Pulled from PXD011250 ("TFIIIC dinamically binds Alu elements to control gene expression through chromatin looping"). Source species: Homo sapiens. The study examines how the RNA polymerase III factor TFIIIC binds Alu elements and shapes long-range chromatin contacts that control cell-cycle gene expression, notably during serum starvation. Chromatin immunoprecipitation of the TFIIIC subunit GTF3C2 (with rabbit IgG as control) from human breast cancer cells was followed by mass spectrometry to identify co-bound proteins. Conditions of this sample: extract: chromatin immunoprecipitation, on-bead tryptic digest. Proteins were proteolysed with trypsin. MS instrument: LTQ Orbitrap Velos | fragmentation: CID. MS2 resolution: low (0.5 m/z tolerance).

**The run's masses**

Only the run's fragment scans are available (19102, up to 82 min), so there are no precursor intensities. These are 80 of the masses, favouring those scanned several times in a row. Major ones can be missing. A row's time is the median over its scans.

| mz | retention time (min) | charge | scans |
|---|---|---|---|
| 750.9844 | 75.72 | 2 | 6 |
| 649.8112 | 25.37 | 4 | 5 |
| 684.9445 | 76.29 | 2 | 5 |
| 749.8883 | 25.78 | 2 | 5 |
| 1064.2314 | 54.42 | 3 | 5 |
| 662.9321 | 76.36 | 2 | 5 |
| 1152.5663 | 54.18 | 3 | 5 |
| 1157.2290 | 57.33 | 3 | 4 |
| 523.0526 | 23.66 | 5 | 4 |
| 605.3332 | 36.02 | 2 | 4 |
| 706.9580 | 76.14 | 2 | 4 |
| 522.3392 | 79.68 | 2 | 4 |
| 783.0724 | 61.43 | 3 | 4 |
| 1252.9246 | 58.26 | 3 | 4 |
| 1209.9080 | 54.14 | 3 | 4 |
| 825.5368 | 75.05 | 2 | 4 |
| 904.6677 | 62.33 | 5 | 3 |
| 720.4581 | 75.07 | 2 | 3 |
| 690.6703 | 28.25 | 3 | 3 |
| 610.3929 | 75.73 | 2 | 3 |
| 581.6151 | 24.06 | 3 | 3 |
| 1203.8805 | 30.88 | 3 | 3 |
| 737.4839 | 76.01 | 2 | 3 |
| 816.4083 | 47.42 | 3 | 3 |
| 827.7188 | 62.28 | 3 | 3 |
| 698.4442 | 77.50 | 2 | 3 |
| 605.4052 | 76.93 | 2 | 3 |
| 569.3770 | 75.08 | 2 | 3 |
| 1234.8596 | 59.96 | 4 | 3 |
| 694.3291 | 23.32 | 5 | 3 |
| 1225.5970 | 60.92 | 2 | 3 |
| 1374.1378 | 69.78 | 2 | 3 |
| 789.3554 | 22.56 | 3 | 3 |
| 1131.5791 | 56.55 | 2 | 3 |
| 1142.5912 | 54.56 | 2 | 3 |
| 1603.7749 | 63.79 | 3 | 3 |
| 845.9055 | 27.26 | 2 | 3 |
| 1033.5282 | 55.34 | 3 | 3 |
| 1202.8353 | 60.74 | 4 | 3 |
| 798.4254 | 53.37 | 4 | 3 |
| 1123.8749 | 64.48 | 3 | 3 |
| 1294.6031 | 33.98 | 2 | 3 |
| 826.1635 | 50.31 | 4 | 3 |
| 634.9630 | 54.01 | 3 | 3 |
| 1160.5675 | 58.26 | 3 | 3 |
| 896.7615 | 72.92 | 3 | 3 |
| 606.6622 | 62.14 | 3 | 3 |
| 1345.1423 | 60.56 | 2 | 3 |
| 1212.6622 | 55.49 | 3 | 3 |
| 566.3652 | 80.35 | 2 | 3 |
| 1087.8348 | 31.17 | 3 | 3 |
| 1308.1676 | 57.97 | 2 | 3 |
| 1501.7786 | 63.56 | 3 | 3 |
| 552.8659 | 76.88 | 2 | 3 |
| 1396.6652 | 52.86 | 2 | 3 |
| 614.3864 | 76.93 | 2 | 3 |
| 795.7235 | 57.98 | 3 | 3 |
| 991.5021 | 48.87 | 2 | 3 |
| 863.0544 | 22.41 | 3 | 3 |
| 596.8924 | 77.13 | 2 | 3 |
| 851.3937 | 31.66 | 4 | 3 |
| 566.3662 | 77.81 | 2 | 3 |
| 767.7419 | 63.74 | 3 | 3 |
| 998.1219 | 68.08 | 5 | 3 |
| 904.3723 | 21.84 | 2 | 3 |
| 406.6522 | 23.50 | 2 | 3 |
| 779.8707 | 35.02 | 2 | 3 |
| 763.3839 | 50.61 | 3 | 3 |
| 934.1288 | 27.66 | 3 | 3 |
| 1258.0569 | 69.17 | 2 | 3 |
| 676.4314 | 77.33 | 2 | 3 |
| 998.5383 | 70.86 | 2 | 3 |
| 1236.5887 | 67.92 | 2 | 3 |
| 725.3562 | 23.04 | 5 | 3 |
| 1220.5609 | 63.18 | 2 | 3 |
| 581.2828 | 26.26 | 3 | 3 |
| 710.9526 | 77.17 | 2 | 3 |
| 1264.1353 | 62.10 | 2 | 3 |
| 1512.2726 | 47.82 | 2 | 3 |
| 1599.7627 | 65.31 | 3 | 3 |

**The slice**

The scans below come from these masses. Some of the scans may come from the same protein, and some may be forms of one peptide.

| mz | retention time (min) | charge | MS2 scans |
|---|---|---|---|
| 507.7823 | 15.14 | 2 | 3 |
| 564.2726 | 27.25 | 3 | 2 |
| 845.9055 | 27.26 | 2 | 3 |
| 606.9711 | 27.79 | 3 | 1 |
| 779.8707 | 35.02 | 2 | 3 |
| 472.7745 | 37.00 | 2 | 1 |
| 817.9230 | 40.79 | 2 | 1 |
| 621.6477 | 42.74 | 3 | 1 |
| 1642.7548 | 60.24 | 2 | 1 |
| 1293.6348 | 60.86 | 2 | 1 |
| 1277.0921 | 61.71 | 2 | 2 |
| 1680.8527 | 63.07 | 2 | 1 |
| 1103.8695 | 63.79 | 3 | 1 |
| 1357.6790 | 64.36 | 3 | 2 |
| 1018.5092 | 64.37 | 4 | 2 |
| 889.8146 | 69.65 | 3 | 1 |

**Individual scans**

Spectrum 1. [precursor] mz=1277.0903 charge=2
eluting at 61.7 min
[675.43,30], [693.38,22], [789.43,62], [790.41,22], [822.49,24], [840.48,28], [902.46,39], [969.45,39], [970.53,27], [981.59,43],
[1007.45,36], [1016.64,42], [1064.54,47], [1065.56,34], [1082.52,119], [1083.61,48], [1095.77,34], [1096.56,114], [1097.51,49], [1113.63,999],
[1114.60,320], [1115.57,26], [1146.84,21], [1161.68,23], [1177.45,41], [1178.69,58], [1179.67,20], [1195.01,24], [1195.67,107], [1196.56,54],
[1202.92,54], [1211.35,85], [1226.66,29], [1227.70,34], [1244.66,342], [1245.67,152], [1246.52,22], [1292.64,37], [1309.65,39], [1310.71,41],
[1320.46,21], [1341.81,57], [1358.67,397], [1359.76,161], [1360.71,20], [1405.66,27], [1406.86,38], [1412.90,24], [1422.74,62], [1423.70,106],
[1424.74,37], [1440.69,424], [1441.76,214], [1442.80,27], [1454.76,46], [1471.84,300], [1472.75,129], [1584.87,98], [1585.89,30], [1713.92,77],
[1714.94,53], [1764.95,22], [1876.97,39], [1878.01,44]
First choice: DQQSAFYEILNMPNLNEEQRN (confidence 0.99)
From: Immunoglobulin G-binding protein A (spa, P38507, Staphylococcus aureus), a common contaminant
Matched peaks: 675.43 = y5+, 789.43 = y6+, 790.41 = y6+ 13C, 822.49 = b7-H2O+, 840.48 = b7+, 902.46 = y7+, 969.45 = b8+, 970.53 = b8+ 13C, 1016.64 = y8+, 1064.54 = b9-H2O+, 1082.52 = b9+, 1083.61 = b9+ 13C, 1096.56 = y9-NH3+, 1097.51 = y9-NH3+ 13C, 1113.63 = y9+, 1114.60 = y9+ 13C, 1178.69 = b10-NH3+, 1179.67 = b10-NH3+ 13C, 1195.67 = b10+, 1196.56 = b10+ 13C, 1226.66 = y10-H2O+, 1227.70 = y10-NH3+, 1244.66 = y10+, 1245.67 = y10+ 13C, 1292.64 = b11-NH3+, 1309.65 = b11+, 1358.67 = y11+, 1359.76 = y11+ 13C, 1422.74 = b12-H2O+, 1423.70 = b12-NH3+, 1424.74 = b12-NH3+ 13C, 1440.69 = b12+, 1441.76 = b12+ 13C, 1454.76 = y12-NH3+, 1471.84 = y12+, 1472.75 = y12+ 13C, 1584.87 = y13+, 1585.89 = y13+ 13C, 1713.92 = y14+, 1714.94 = y14+ 13C, 1764.95 = b15+, 1876.97 = y15+, 1878.01 = y15+ 13C

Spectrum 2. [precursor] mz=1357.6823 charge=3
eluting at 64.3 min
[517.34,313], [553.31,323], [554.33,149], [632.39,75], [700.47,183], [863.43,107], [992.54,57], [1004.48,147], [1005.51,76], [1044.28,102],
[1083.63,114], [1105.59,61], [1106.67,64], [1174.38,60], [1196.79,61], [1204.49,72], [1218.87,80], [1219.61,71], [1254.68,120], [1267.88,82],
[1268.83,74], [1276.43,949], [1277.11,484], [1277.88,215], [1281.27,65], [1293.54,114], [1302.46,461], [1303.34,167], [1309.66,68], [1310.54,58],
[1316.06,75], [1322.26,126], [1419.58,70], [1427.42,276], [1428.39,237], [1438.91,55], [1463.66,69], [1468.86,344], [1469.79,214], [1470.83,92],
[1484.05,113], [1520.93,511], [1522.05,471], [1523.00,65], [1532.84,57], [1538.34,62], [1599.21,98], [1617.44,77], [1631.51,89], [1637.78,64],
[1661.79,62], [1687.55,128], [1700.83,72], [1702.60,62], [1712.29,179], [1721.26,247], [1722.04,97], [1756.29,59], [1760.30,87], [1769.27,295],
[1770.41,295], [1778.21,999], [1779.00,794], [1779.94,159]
First choice: EQQNAFYEILHLPNLTEEQRN[Ammonia-loss]GFIQSLKDDPSVSK (confidence 0.15); else EQQNAFYEILHLPN[Ammonia-loss]LTEEQRNGFIQSLKDDPSVSK (confidence 0.10); else EQQNAFYEILHLPNLTEEQ[Ammonia-loss]RNGFIQSLKDDPSVSK (confidence 0.05)
Positional isomers that this scan does not fully resolve.
From: Immunoglobulin G-binding protein A (spa, P38507, Staphylococcus aureus), a common contaminant, if the peptide is right
Matched peaks (best match): 517.34 = y5+, 553.31 = b5-H2O+, 554.33 = b5-H2O+ 13C, 632.39 = y6+, 863.43 = b7-H2O+, 992.54 = b8-H2O+, 1105.59 = b9-H2O+, 1218.87 = b20-H2O++, 1219.61 = b10-NH3+, 1276.43 = b21++, 1293.54 = y23++, 1463.66 = y13+, 1468.86 = b12-H2O+, 1469.79 = b12-H2O+ 13C, 1520.93 = y14+, 1522.05 = y14+ 13C, 1599.21 = b27++, 1769.27 = b30-H2O++ or b30-NH3++, 1778.21 = b30++

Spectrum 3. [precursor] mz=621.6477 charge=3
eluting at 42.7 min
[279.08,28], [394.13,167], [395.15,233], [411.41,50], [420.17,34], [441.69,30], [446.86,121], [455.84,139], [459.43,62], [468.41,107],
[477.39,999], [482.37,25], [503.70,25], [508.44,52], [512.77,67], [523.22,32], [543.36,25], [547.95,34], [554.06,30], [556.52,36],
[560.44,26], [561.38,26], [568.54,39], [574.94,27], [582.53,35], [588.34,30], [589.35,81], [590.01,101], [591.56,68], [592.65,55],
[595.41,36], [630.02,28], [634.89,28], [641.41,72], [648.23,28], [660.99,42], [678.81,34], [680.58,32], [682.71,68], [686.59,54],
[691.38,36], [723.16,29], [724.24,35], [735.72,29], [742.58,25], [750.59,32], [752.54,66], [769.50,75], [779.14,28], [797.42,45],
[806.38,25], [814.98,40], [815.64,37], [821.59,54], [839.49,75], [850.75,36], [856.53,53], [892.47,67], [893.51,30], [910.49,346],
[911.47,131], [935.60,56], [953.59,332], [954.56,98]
First choice: ELDHRTSGGLHAYPGPR (confidence 0.60)
From: Activity-regulated cytoskeleton-associated protein (ARC, Q7LC44), if the peptide is right
Matched peaks: 455.84 = y8++, 468.41 = b9-H2O++, 477.39 = b9++, 589.35 = y5+, 752.54 = b6+, 797.42 = y7+, 839.49 = b7+, 910.49 = y8+, 911.47 = y8+ 13C, 953.59 = b9+, 954.56 = b9+ 13C

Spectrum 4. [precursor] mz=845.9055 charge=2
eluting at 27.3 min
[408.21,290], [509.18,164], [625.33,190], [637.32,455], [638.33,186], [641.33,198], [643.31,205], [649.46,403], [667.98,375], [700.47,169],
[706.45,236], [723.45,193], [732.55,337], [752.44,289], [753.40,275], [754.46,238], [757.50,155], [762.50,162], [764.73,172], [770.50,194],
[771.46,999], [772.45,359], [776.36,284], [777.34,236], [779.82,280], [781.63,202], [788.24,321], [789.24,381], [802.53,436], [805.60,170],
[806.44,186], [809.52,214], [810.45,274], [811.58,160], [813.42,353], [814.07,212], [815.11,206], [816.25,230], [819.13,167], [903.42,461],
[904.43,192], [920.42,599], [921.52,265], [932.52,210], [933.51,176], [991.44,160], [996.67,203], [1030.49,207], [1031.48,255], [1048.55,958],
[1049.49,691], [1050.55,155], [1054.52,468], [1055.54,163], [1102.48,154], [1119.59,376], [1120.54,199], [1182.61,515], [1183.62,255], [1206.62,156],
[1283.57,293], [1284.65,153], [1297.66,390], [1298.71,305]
First choice: LNESQAPKADNN[Deamidated]FNK (confidence 0.80); else LNESQAPKADN[Deamidated]NFNK (confidence 0.05); else LNESQAKPADNN[Deamidated]FNK (confidence 0.05)
From: Immunoglobulin G-binding protein A (spa, P38507, Staphylococcus aureus), a common contaminant
Matched peaks (best match): 408.21 = y3+, 625.33 = b6-H2O+, 637.32 = y5+, 638.33 = y5+ 13C, 643.31 = b6+, 667.98 = y12++, 723.45 = b7-NH3+ or y13-H2O++, 732.55 = y13++, 752.44 = y6+, 1030.49 = y9-H2O+, 1031.48 = y9-NH3+, 1048.55 = y9+, 1049.49 = y9+ 13C, 1054.52 = b10+, 1055.54 = b10+ 13C, 1119.59 = y10+, 1120.54 = y10+ 13C, 1283.57 = b12+, 1284.65 = b12+ 13C

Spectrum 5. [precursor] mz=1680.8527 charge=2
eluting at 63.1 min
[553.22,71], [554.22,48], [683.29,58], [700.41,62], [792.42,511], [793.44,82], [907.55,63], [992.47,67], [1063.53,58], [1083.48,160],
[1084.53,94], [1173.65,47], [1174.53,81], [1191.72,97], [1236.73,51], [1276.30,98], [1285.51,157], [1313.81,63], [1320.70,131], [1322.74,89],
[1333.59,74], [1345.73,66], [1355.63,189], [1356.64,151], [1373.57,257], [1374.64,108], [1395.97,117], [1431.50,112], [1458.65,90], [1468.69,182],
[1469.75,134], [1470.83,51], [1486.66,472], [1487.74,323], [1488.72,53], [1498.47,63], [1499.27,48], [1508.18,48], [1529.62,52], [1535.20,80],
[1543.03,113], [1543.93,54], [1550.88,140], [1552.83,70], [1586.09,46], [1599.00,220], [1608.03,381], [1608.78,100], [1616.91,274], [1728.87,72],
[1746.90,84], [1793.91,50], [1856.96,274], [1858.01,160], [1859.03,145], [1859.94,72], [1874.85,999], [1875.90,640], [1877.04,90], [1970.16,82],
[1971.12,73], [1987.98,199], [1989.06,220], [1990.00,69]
First choice: EQQNAFYEILHLPNLTEEQRN[Deamidated]GFIQSLK (confidence 0.85); else EQQNAFYEILHLPNLTEEQRNGFIQ[Deamidated]SLK (confidence 0.05)
Positional isomers that this scan does not fully resolve.
From: Immunoglobulin G-binding protein A (spa, P38507, Staphylococcus aureus), a common contaminant
Matched peaks (best match): 553.22 = b5-H2O+, 700.41 = b6-H2O+, 792.42 = y7+, 793.44 = y7+ 13C, 907.55 = y8+, 992.47 = b8-H2O+, 1063.53 = y9+, 1173.65 = y10-H2O+, 1174.53 = y10-NH3+, 1191.72 = y10+, 1236.73 = b10+, 1320.70 = y11+, 1345.73 = a11+, 1355.63 = b11-H2O+, 1373.57 = b11+, 1374.64 = b11+ 13C, 1395.97 = y23++, 1458.65 = a12+, 1468.69 = b12-H2O+, 1469.75 = b12-H2O+ 13C, 1486.66 = b12+, 1487.74 = b12+ 13C, 1550.88 = y13+, 1608.03 = b27++, 1793.91 = b15-NH3+, 1856.96 = y16-H2O+, 1858.01 = y16-H2O+ 13C, 1874.85 = y16+, 1875.90 = y16+ 13C, 1987.98 = y17+, 1989.06 = y17+ 13C

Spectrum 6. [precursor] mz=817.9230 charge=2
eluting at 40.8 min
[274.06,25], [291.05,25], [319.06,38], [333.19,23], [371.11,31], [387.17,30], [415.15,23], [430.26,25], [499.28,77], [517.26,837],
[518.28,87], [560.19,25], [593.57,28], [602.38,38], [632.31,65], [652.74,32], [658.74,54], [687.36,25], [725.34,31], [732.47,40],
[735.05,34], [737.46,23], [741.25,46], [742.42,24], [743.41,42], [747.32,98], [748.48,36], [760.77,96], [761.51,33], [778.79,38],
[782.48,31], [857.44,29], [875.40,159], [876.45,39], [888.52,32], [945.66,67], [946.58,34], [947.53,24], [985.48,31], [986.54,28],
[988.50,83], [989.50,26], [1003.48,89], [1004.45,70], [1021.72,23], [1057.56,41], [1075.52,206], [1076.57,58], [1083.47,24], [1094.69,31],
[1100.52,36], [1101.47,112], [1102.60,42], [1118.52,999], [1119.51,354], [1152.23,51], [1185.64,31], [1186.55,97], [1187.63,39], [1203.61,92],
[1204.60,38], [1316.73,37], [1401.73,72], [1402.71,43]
First choice: NGFIQSLKDDPSVSK (confidence 0.99)
From: Immunoglobulin G-binding protein A (spa, P38507, Staphylococcus aureus), a common contaminant
Matched peaks: 291.05 = a3+, 319.06 = b3+, 333.19 = y3+, 415.15 = b4-NH3+, 499.28 = y5-H2O+, 517.26 = y5+, 518.28 = y5+ 13C, 560.19 = b5+, 602.38 = y11++, 632.31 = y6+, 743.41 = b7-NH3+, 747.32 = y7+, 748.48 = y7+ 13C, 760.77 = y14++, 857.44 = y8-H2O+, 875.40 = y8+, 876.45 = y8+ 13C, 888.52 = b8+, 985.48 = b9-H2O+, 988.50 = y9+, 989.50 = y9+ 13C, 1003.48 = b9+, 1004.45 = b9+ 13C, 1057.56 = y10-H2O+, 1075.52 = y10+, 1076.57 = y10+ 13C, 1100.52 = b10-H2O+, 1101.47 = b10-NH3+, 1102.60 = b10-NH3+ 13C, 1118.52 = b10+, 1119.51 = b10+ 13C, 1185.64 = y11-H2O+, 1186.55 = y11-NH3+, 1203.61 = y11+, 1204.60 = y11+ 13C, 1316.73 = y12+, 1401.73 = b13+, 1402.71 = b13+ 13C

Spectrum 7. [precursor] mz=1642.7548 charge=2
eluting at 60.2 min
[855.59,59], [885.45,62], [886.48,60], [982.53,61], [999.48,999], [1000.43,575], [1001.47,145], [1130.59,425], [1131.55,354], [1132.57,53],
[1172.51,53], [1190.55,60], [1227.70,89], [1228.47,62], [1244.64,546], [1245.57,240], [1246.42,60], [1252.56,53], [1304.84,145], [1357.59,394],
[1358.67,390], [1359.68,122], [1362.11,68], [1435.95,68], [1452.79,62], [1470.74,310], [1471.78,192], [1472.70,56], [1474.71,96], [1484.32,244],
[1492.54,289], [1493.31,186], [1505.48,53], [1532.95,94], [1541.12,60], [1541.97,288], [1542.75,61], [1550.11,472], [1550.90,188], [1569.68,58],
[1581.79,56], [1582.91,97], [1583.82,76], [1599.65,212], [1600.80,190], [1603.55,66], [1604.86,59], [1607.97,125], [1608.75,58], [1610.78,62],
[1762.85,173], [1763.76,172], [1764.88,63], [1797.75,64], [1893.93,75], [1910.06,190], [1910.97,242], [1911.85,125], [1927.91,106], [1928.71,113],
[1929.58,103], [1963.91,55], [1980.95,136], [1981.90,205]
First choice: ADNNFN[Deamidated]KEQQNAFYEILNMPNLNEEQR (confidence 0.35); else ADNNFNKEQQN[Deamidated]AFYEILNMPNLNEEQR (confidence 0.15); else ADNNFNKEQ[Deamidated]QNAFYEILNMPNLNEEQR (confidence 0.15); else ADNNFNKEQQ[Deamidated]NAFYEILNMPNLNEEQR (confidence 0.10)
Positional isomers that this scan does not fully resolve.
From: Immunoglobulin G-binding protein A (spa, P38507, Staphylococcus aureus), a common contaminant, if the peptide is right
Matched peaks (best match): 885.45 = y7-NH3+, 999.48 = y8+, 1000.43 = y8+ 13C, 1130.59 = y9+, 1131.55 = y9+ 13C, 1172.51 = b10-H2O+, 1190.55 = b10+, 1244.64 = y10+, 1245.57 = y10+ 13C, 1304.84 = y21++ or b11+, 1357.59 = y11+, 1358.67 = y11+ 13C, 1362.11 = y22++, 1435.95 = y23++, 1452.79 = y12-H2O+, 1470.74 = y12+, 1471.78 = y12+ 13C, 1550.11 = y25++, 1581.79 = y13-H2O+, 1582.91 = y13-NH3+, 1583.82 = y13-NH3+ 13C, 1599.65 = y13+, 1600.80 = y13+ 13C, 1762.85 = y14+, 1763.76 = y14+ 13C, 1797.75 = b15-NH3+, 1910.06 = y15+, 1910.97 = y15+ 13C, 1927.91 = b16+, 1928.71 = b16+ 13C, 1963.91 = y16-NH3+, 1980.95 = y16+, 1981.90 = y16+ 13C

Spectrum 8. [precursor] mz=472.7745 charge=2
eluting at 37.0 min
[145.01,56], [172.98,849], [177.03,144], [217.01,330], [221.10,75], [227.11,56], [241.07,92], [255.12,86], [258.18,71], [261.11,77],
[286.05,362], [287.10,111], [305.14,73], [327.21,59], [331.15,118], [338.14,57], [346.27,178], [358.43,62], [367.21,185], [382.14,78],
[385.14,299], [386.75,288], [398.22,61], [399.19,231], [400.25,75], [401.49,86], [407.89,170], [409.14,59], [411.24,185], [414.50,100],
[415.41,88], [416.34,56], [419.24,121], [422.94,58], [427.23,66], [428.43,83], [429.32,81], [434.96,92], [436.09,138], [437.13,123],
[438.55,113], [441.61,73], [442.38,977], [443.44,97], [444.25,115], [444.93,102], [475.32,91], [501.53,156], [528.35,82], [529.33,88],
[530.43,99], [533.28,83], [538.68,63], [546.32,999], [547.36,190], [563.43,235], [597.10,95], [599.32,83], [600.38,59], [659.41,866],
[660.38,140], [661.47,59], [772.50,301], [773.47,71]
First choice: GLDTLVAQK (confidence 0.65)
From: PRAME family member 10 (PRAMEF10, O60809) (or a close relative), if the peptide is right
Matched peaks: 286.05 = b3+, 346.27 = y3+, 427.23 = y4-H2O+, 444.25 = y8++, 599.32 = b6+, 659.41 = y6+, 660.38 = y6+ 13C

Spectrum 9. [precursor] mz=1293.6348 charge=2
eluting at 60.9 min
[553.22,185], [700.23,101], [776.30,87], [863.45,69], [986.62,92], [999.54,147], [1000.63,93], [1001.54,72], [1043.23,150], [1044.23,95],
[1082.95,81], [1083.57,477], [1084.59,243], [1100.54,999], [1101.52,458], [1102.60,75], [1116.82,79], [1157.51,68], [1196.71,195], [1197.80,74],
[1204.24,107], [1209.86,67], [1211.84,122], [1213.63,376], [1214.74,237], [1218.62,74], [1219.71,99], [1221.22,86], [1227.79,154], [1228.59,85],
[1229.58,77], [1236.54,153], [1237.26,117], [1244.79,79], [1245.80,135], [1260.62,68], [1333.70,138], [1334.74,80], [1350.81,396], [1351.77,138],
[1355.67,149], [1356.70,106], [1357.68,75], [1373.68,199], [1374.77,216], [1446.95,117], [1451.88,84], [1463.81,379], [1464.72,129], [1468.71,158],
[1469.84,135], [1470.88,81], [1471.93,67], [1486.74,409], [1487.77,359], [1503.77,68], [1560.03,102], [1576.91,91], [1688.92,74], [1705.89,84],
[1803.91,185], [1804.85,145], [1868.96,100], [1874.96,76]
Compared with scan 5, this peptide measures about 774.44 Da lighter. Recurring here: that scan's b10+, b11+ and b12+. Shifted by that mass: that scan's y13+ to 776.30 (y6+ here), y16+ to 1100.54 (y9+ here), y17+ to 1213.63 (y10+ here).
First choice: EQQNAFYEILHLPNLTEEQRN (confidence 0.99)
From: Immunoglobulin G-binding protein A (spa, P38507, Staphylococcus aureus), a common contaminant
Matched peaks: 553.22 = b5-H2O+, 700.23 = b6-H2O+, 776.30 = y6+, 863.45 = b7-H2O+, 999.54 = y16-H2O++, 1083.57 = y9-NH3+, 1084.59 = y9-NH3+ 13C, 1100.54 = y9+, 1101.52 = y9+ 13C, 1213.63 = y10+, 1214.74 = y10+ 13C, 1218.62 = b10-H2O+, 1227.79 = b20++, 1236.54 = b10+, 1333.70 = y11-NH3+, 1334.74 = y11-NH3+ 13C, 1350.81 = y11+, 1351.77 = y11+ 13C, 1355.67 = b11-H2O+, 1356.70 = b11-H2O+ 13C, 1373.68 = b11+, 1463.81 = y12+, 1464.72 = y12+ 13C, 1468.71 = b12-H2O+, 1469.84 = b12-H2O+ 13C, 1486.74 = b12+, 1487.77 = b12+ 13C, 1576.91 = y13+, 1688.92 = y14-NH3+, 1705.89 = y14+, 1868.96 = y15+

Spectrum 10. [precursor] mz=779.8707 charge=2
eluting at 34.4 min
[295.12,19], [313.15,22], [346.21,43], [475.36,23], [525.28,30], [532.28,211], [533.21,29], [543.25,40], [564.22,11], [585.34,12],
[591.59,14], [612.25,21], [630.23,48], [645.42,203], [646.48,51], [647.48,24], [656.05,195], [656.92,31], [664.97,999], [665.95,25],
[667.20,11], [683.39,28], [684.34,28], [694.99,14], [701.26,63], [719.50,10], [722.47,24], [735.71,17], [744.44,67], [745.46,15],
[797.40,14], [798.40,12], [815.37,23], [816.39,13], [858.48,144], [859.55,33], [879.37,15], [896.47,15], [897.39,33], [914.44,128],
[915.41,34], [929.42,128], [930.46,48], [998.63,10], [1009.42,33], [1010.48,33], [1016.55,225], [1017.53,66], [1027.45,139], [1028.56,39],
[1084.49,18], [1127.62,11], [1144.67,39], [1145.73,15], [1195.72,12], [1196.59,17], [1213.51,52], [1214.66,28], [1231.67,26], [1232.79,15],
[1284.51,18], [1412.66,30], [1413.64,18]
First choice: DDPSQSANVLGEAQK (confidence 0.99)
From: Immunoglobulin G-binding protein A (spa, P38507, Staphylococcus aureus), a common contaminant
Matched peaks: 346.21 = y3+, 475.36 = y4+, 525.28 = b5-H2O+, 532.28 = y5+, 533.21 = y5+ 13C, 543.25 = b5+, 612.25 = b6-H2O+, 630.23 = b6+, 645.42 = y6+, 646.48 = y6+ 13C, 656.05 = y13-H2O++, 664.97 = y13++, 683.39 = b7-H2O+, 701.26 = b7+, 722.47 = y14++, 744.44 = y7+, 745.46 = y7+ 13C, 815.37 = b8+, 816.39 = b8+ 13C, 858.48 = y8+, 859.55 = y8+ 13C, 897.39 = b9-NH3+, 914.44 = b9+, 915.41 = b9+ 13C, 929.42 = y9+, 930.46 = y9+ 13C, 1009.42 = b10-H2O+, 1016.55 = y10+, 1017.53 = y10+ 13C, 1027.45 = b10+, 1028.56 = b10+ 13C, 1084.49 = b11+, 1144.67 = y11+, 1145.73 = y11+ 13C, 1213.51 = b12+, 1231.67 = y12+, 1232.79 = y12+ 13C, 1412.66 = b14+, 1413.64 = b14+ 13C

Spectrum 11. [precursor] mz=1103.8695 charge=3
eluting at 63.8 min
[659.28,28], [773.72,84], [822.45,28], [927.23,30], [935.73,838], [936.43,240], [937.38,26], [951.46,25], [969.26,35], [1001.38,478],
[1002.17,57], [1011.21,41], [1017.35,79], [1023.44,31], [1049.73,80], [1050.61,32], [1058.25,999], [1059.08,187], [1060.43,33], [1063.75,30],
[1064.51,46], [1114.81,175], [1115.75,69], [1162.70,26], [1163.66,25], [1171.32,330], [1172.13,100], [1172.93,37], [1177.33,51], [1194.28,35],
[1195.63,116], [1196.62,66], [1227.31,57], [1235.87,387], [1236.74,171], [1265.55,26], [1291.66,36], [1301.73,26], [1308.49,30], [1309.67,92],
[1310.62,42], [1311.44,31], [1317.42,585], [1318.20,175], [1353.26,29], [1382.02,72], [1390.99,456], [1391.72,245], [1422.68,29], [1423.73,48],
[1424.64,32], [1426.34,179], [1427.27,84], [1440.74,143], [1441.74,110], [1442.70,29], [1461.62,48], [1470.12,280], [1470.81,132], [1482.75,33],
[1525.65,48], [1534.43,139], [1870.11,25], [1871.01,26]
First choice: DQQSAFYEILNMPNLN[Ammonia-loss]EEQRNGFIQSLK (confidence 0.20); else DQQSAFYEILNMPN[Ammonia-loss]LNEEQRNGFIQSLK (confidence 0.05); else DQQSAFYEILNMPNLNEEQRN[Ammonia-loss]GFIQSLK (confidence 0.05)
Positional isomers that this scan does not fully resolve.
From: Immunoglobulin G-binding protein A (spa, P38507, Staphylococcus aureus), a common contaminant, if the peptide is right
Matched peaks (best match): 659.28 = b6-H2O+, 773.72 = y13++, 822.45 = b7-H2O+, 935.73 = y16++, 969.26 = b8+, 1001.38 = y17++, 1058.25 = y18++, 1060.43 = b18++, 1064.51 = b9-H2O+, 1114.81 = y19++, 1171.32 = y20++, 1195.63 = b10+, 1196.62 = b10+ 13C, 1235.87 = y21++, 1291.66 = b11-H2O+, 1301.73 = y11-H2O+, 1309.67 = b11+, 1310.62 = b11+ 13C, 1317.42 = y22++, 1390.99 = y23++, 1422.68 = b12-H2O+, 1423.73 = b12-NH3+, 1424.64 = b12-NH3+ 13C, 1426.34 = y24++, 1440.74 = b12+, 1441.74 = b12+ 13C, 1470.12 = y25++, 1870.11 = y16+, 1871.01 = y16+ 13C

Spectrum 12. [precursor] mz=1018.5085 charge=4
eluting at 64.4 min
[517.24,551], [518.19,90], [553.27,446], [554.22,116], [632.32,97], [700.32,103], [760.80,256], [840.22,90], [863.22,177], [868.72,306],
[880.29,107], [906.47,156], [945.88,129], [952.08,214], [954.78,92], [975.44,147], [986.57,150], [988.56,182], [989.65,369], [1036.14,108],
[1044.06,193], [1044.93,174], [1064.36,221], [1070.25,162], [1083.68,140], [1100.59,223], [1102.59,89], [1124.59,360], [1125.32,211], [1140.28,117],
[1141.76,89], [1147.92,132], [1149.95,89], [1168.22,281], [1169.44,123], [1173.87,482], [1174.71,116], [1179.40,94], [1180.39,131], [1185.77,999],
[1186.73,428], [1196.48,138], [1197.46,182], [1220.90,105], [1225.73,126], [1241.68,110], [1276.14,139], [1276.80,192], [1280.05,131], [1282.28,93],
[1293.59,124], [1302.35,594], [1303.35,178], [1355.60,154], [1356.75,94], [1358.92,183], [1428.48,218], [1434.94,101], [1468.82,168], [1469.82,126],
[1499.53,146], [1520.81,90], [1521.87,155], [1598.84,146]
First choice: EQQNAFYEILHLPN[Ammonia-loss]LTEEQRNGFIQSLKDDPSVSK (confidence 0.15); else EQQNAFYEILHLPNLTEEQRN[Ammonia-loss]GFIQSLKDDPSVSK (confidence 0.10); else EQQNAFYEILHLPNLTEEQ[Ammonia-loss]RNGFIQSLKDDPSVSK (confidence 0.05); else EQQNAFYEILHLPNLTEEQRNGFIQ[Ammonia-loss]SLKDDPSVSK (confidence 0.05)
Positional isomers that this scan does not fully resolve.
From: Immunoglobulin G-binding protein A (spa, P38507, Staphylococcus aureus), a common contaminant, if the peptide is right
Matched peaks (best match): 517.24 = y5+, 518.19 = y5+ 13C, 553.27 = b5-H2O+, 554.22 = b5-H2O+ 13C, 632.32 = y6+, 700.32 = b6-H2O+, 988.56 = y9+, 1064.36 = y28+++, 1185.77 = b30+++, 1196.48 = y21++, 1276.14 = b21++, 1293.59 = y23++, 1355.60 = b11-H2O+, 1356.75 = b11-H2O+ 13C, 1434.94 = b24++, 1468.82 = b12-H2O+, 1469.82 = b12-H2O+ 13C, 1520.81 = y14+, 1598.84 = b27++

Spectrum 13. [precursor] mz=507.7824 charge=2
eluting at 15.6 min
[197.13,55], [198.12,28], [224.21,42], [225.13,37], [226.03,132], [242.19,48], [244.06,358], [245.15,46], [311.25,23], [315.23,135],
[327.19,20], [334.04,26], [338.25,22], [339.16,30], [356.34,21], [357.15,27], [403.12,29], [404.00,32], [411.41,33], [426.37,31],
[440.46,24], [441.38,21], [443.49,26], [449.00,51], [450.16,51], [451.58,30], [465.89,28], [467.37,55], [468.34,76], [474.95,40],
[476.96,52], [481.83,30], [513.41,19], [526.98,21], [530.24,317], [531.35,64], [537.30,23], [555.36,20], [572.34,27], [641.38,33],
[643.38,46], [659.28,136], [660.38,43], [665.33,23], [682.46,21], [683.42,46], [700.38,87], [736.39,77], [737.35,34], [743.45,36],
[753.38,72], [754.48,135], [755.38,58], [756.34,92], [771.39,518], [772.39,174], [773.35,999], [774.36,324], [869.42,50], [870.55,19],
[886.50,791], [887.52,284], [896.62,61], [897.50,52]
First choice: KLNESQAPK (confidence 0.99)
From: Immunoglobulin G-binding protein A (spa, P38507, Staphylococcus aureus), a common contaminant
Matched peaks: 224.21 = b2-H2O+, 226.03 = y2-H2O+, 242.19 = b2+, 244.06 = y2+, 315.23 = y3+, 338.25 = b3-H2O+, 339.16 = b3-NH3+, 356.34 = b3+, 530.24 = y5+, 531.35 = y5+ 13C, 572.34 = b5+, 641.38 = y6-H2O+, 659.28 = y6+, 660.38 = y6+ 13C, 683.42 = b6-NH3+, 700.38 = b6+, 753.38 = b7-H2O+, 754.48 = b7-NH3+, 756.34 = y7-NH3+, 771.39 = b7+, 772.39 = b7+ 13C, 773.35 = y7+, 774.36 = y7+ 13C, 869.42 = y8-NH3+, 870.55 = y8-NH3+ 13C, 886.50 = y8+, 887.52 = y8+ 13C

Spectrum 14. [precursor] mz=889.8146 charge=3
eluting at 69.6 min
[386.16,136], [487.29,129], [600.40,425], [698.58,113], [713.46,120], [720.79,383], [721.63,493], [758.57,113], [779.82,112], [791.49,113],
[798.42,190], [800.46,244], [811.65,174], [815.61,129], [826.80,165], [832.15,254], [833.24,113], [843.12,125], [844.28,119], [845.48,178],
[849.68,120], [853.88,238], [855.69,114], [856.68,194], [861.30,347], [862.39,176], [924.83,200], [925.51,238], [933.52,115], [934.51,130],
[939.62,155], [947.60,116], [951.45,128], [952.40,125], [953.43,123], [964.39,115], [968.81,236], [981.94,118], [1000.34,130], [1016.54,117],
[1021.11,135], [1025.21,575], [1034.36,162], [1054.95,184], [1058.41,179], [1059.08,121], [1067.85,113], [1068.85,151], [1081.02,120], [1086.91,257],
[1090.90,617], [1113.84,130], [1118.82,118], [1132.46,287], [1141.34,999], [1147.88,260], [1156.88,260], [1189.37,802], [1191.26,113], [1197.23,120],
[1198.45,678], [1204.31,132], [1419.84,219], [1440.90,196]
First choice: LQLPVFLQQMQNPESLSILTNPR isolated at M+1 (confidence 0.30); else LQLPVFLQQMQN[Deamidated]PESLSILTNPR (confidence 0.25); else LQLPVFLQQMQ[Deamidated]NPESLSILTNPR (confidence 0.15); else LQLPVFLQQ[Deamidated]MQNPESLSILTNPR (confidence 0.10)
From: Ubiquilin-4 (UBQLN4, Q9NRR5)
Matched peaks (best match): 386.16 = y3+, 487.29 = y4+, 600.40 = y5+, 698.58 = b6+, 713.46 = y6+, 720.79 = b12++, 800.46 = y7+ or y14++, 811.65 = b7+, 939.62 = b8+, 1025.21 = b18-H2O++, 1034.36 = b18++, 1090.90 = b19++, 1141.34 = b20++, 1156.88 = y20++, 1189.37 = b21-H2O++, 1198.45 = b21++, 1440.90 = b12+

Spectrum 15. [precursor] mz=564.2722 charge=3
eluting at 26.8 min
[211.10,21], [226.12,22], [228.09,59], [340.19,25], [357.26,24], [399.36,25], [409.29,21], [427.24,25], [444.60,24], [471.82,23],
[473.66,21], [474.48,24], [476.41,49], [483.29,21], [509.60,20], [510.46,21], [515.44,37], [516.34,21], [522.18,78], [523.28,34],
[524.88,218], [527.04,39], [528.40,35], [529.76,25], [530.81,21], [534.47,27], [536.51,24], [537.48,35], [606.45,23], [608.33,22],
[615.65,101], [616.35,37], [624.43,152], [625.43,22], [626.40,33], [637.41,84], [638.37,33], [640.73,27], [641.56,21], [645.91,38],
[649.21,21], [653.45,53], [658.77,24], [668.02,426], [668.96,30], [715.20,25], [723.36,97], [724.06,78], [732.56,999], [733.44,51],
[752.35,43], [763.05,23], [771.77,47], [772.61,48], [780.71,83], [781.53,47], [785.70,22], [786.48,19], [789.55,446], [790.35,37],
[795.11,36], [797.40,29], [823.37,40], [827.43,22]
First choice: LNESQAPKADNNFN[Deamidated]K (confidence 0.90)
From: Immunoglobulin G-binding protein A (spa, P38507, Staphylococcus aureus), a common contaminant
Matched peaks: 228.09 = b2+, 357.26 = b3+, 409.29 = y3+, 524.88 = y9++, 615.65 = y11-H2O++ or y11-NH3++, 624.43 = y11++, 637.41 = y5+, 638.37 = y5+ 13C, 668.02 = y12++, 723.36 = y13-H2O++ or b7-NH3+, 732.56 = y13++, 752.35 = y6+, 780.71 = y14-H2O++ or y14-NH3++, 789.55 = y14++, 823.37 = y7+

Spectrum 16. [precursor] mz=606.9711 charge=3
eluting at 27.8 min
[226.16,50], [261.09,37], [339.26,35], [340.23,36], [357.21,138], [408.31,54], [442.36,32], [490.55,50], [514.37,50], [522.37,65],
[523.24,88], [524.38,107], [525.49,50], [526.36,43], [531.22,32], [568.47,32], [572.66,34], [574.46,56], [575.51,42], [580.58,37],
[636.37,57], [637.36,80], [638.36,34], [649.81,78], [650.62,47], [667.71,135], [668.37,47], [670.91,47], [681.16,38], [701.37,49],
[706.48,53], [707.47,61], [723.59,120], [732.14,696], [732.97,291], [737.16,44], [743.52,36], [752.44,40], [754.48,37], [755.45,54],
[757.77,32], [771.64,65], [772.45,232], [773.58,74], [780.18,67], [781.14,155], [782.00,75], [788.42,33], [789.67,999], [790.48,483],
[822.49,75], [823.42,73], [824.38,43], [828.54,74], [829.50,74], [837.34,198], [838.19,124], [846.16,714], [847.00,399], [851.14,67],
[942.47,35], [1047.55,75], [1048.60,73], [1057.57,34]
Relative to scan 15, this peptide measures about 128.10 Da heavier. The peaks in common include scan 15's y12++, y13++ and y14++.
First choice: KLN[Deamidated]ESQAPKADNNFNK (confidence 0.90); else KLNESQ[Deamidated]APKADNNFNK (confidence 0.05)
Positional isomers that this scan does not fully resolve.
From: Immunoglobulin G-binding protein A (spa, P38507, Staphylococcus aureus), a common contaminant
Matched peaks (best match): 261.09 = y2+, 339.26 = b3-H2O+, 340.23 = b3-NH3+, 357.21 = b3+, 408.31 = y3+, 522.37 = y4+, 524.38 = y9++, 636.37 = y5+, 667.71 = y12++, 701.37 = b6+, 706.48 = b13++, 732.14 = y13++, 772.45 = b7+, 773.58 = b7+ 13C, 789.67 = y14++, 822.49 = y7+, 846.16 = y15++, 1047.55 = y9+

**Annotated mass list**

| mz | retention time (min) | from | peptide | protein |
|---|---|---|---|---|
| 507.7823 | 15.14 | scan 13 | KLNESQAPK | spa of Staphylococcus aureus, a contaminant |
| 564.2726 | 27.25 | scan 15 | LNESQAPKADNNFN[Deamidated]K | spa of Staphylococcus aureus, a contaminant |
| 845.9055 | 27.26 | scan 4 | LNESQAPKADNN[Deamidated]FNK (site uncertain) | spa of Staphylococcus aureus, a contaminant |
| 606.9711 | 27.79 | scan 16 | KLN[Deamidated]ESQAPKADNNFNK (site uncertain) | spa of Staphylococcus aureus, a contaminant |
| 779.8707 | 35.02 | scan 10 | DDPSQSANVLGEAQK | spa of Staphylococcus aureus, a contaminant |
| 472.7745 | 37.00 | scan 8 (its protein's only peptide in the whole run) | GLDTLVAQK (uncertain) | PRAMEF10 (or a close relative), if the peptide is right (rests on one peptide) |
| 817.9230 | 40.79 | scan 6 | NGFIQSLKDDPSVSK | spa of Staphylococcus aureus, a contaminant |
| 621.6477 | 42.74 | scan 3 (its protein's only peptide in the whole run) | ELDHRTSGGLHAYPGPR (uncertain) | ARC, if the peptide is right (rests on one peptide) |
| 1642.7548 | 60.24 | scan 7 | ADNNFN[Deamidated]KEQQNAFYEILNMPNLNEEQR (only a guess) | spa of Staphylococcus aureus, a contaminant, if the peptide is right |
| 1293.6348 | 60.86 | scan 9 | EQQNAFYEILHLPNLTEEQRN | spa of Staphylococcus aureus, a contaminant |
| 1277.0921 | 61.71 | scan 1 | DQQSAFYEILNMPNLNEEQRN | spa of Staphylococcus aureus, a contaminant |
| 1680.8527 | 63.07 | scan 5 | EQQNAFYEILHLPNLTEEQRN[Deamidated]GFIQSLK (site uncertain) | spa of Staphylococcus aureus, a contaminant |
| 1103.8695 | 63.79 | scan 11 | DQQSAFYEILNMPNLN[Ammonia-loss]EEQRNGFIQSLK (only a guess) | spa of Staphylococcus aureus, a contaminant, if the peptide is right |
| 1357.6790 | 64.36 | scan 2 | EQQNAFYEILHLPNLTEEQRN[Ammonia-loss]GFIQSLKDDPSVSK (only a guess) | spa of Staphylococcus aureus, a contaminant, if the peptide is right |
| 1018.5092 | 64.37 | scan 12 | EQQNAFYEILHLPN[Ammonia-loss]LTEEQRNGFIQSLKDDPSVSK (only a guess) | spa of Staphylococcus aureus, a contaminant, if the peptide is right |
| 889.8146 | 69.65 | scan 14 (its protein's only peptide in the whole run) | LQLPVFLQQMQNPESLSILTNPR isolated at M+1 (modification uncertain) | UBQLN4 (rests on one peptide) |

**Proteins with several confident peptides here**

- Scans 1, 4, 5, 6, 9, 10, 13, 15 and 16: 8 peptides of Immunoglobulin G-binding protein A (spa, P38507, Staphylococcus aureus), a common contaminant. These scans cover residues 70-84, 103-123, 145-160 and 277-311 of its 508 residues. Scans 2, 7, 11 and 12 may belong here too.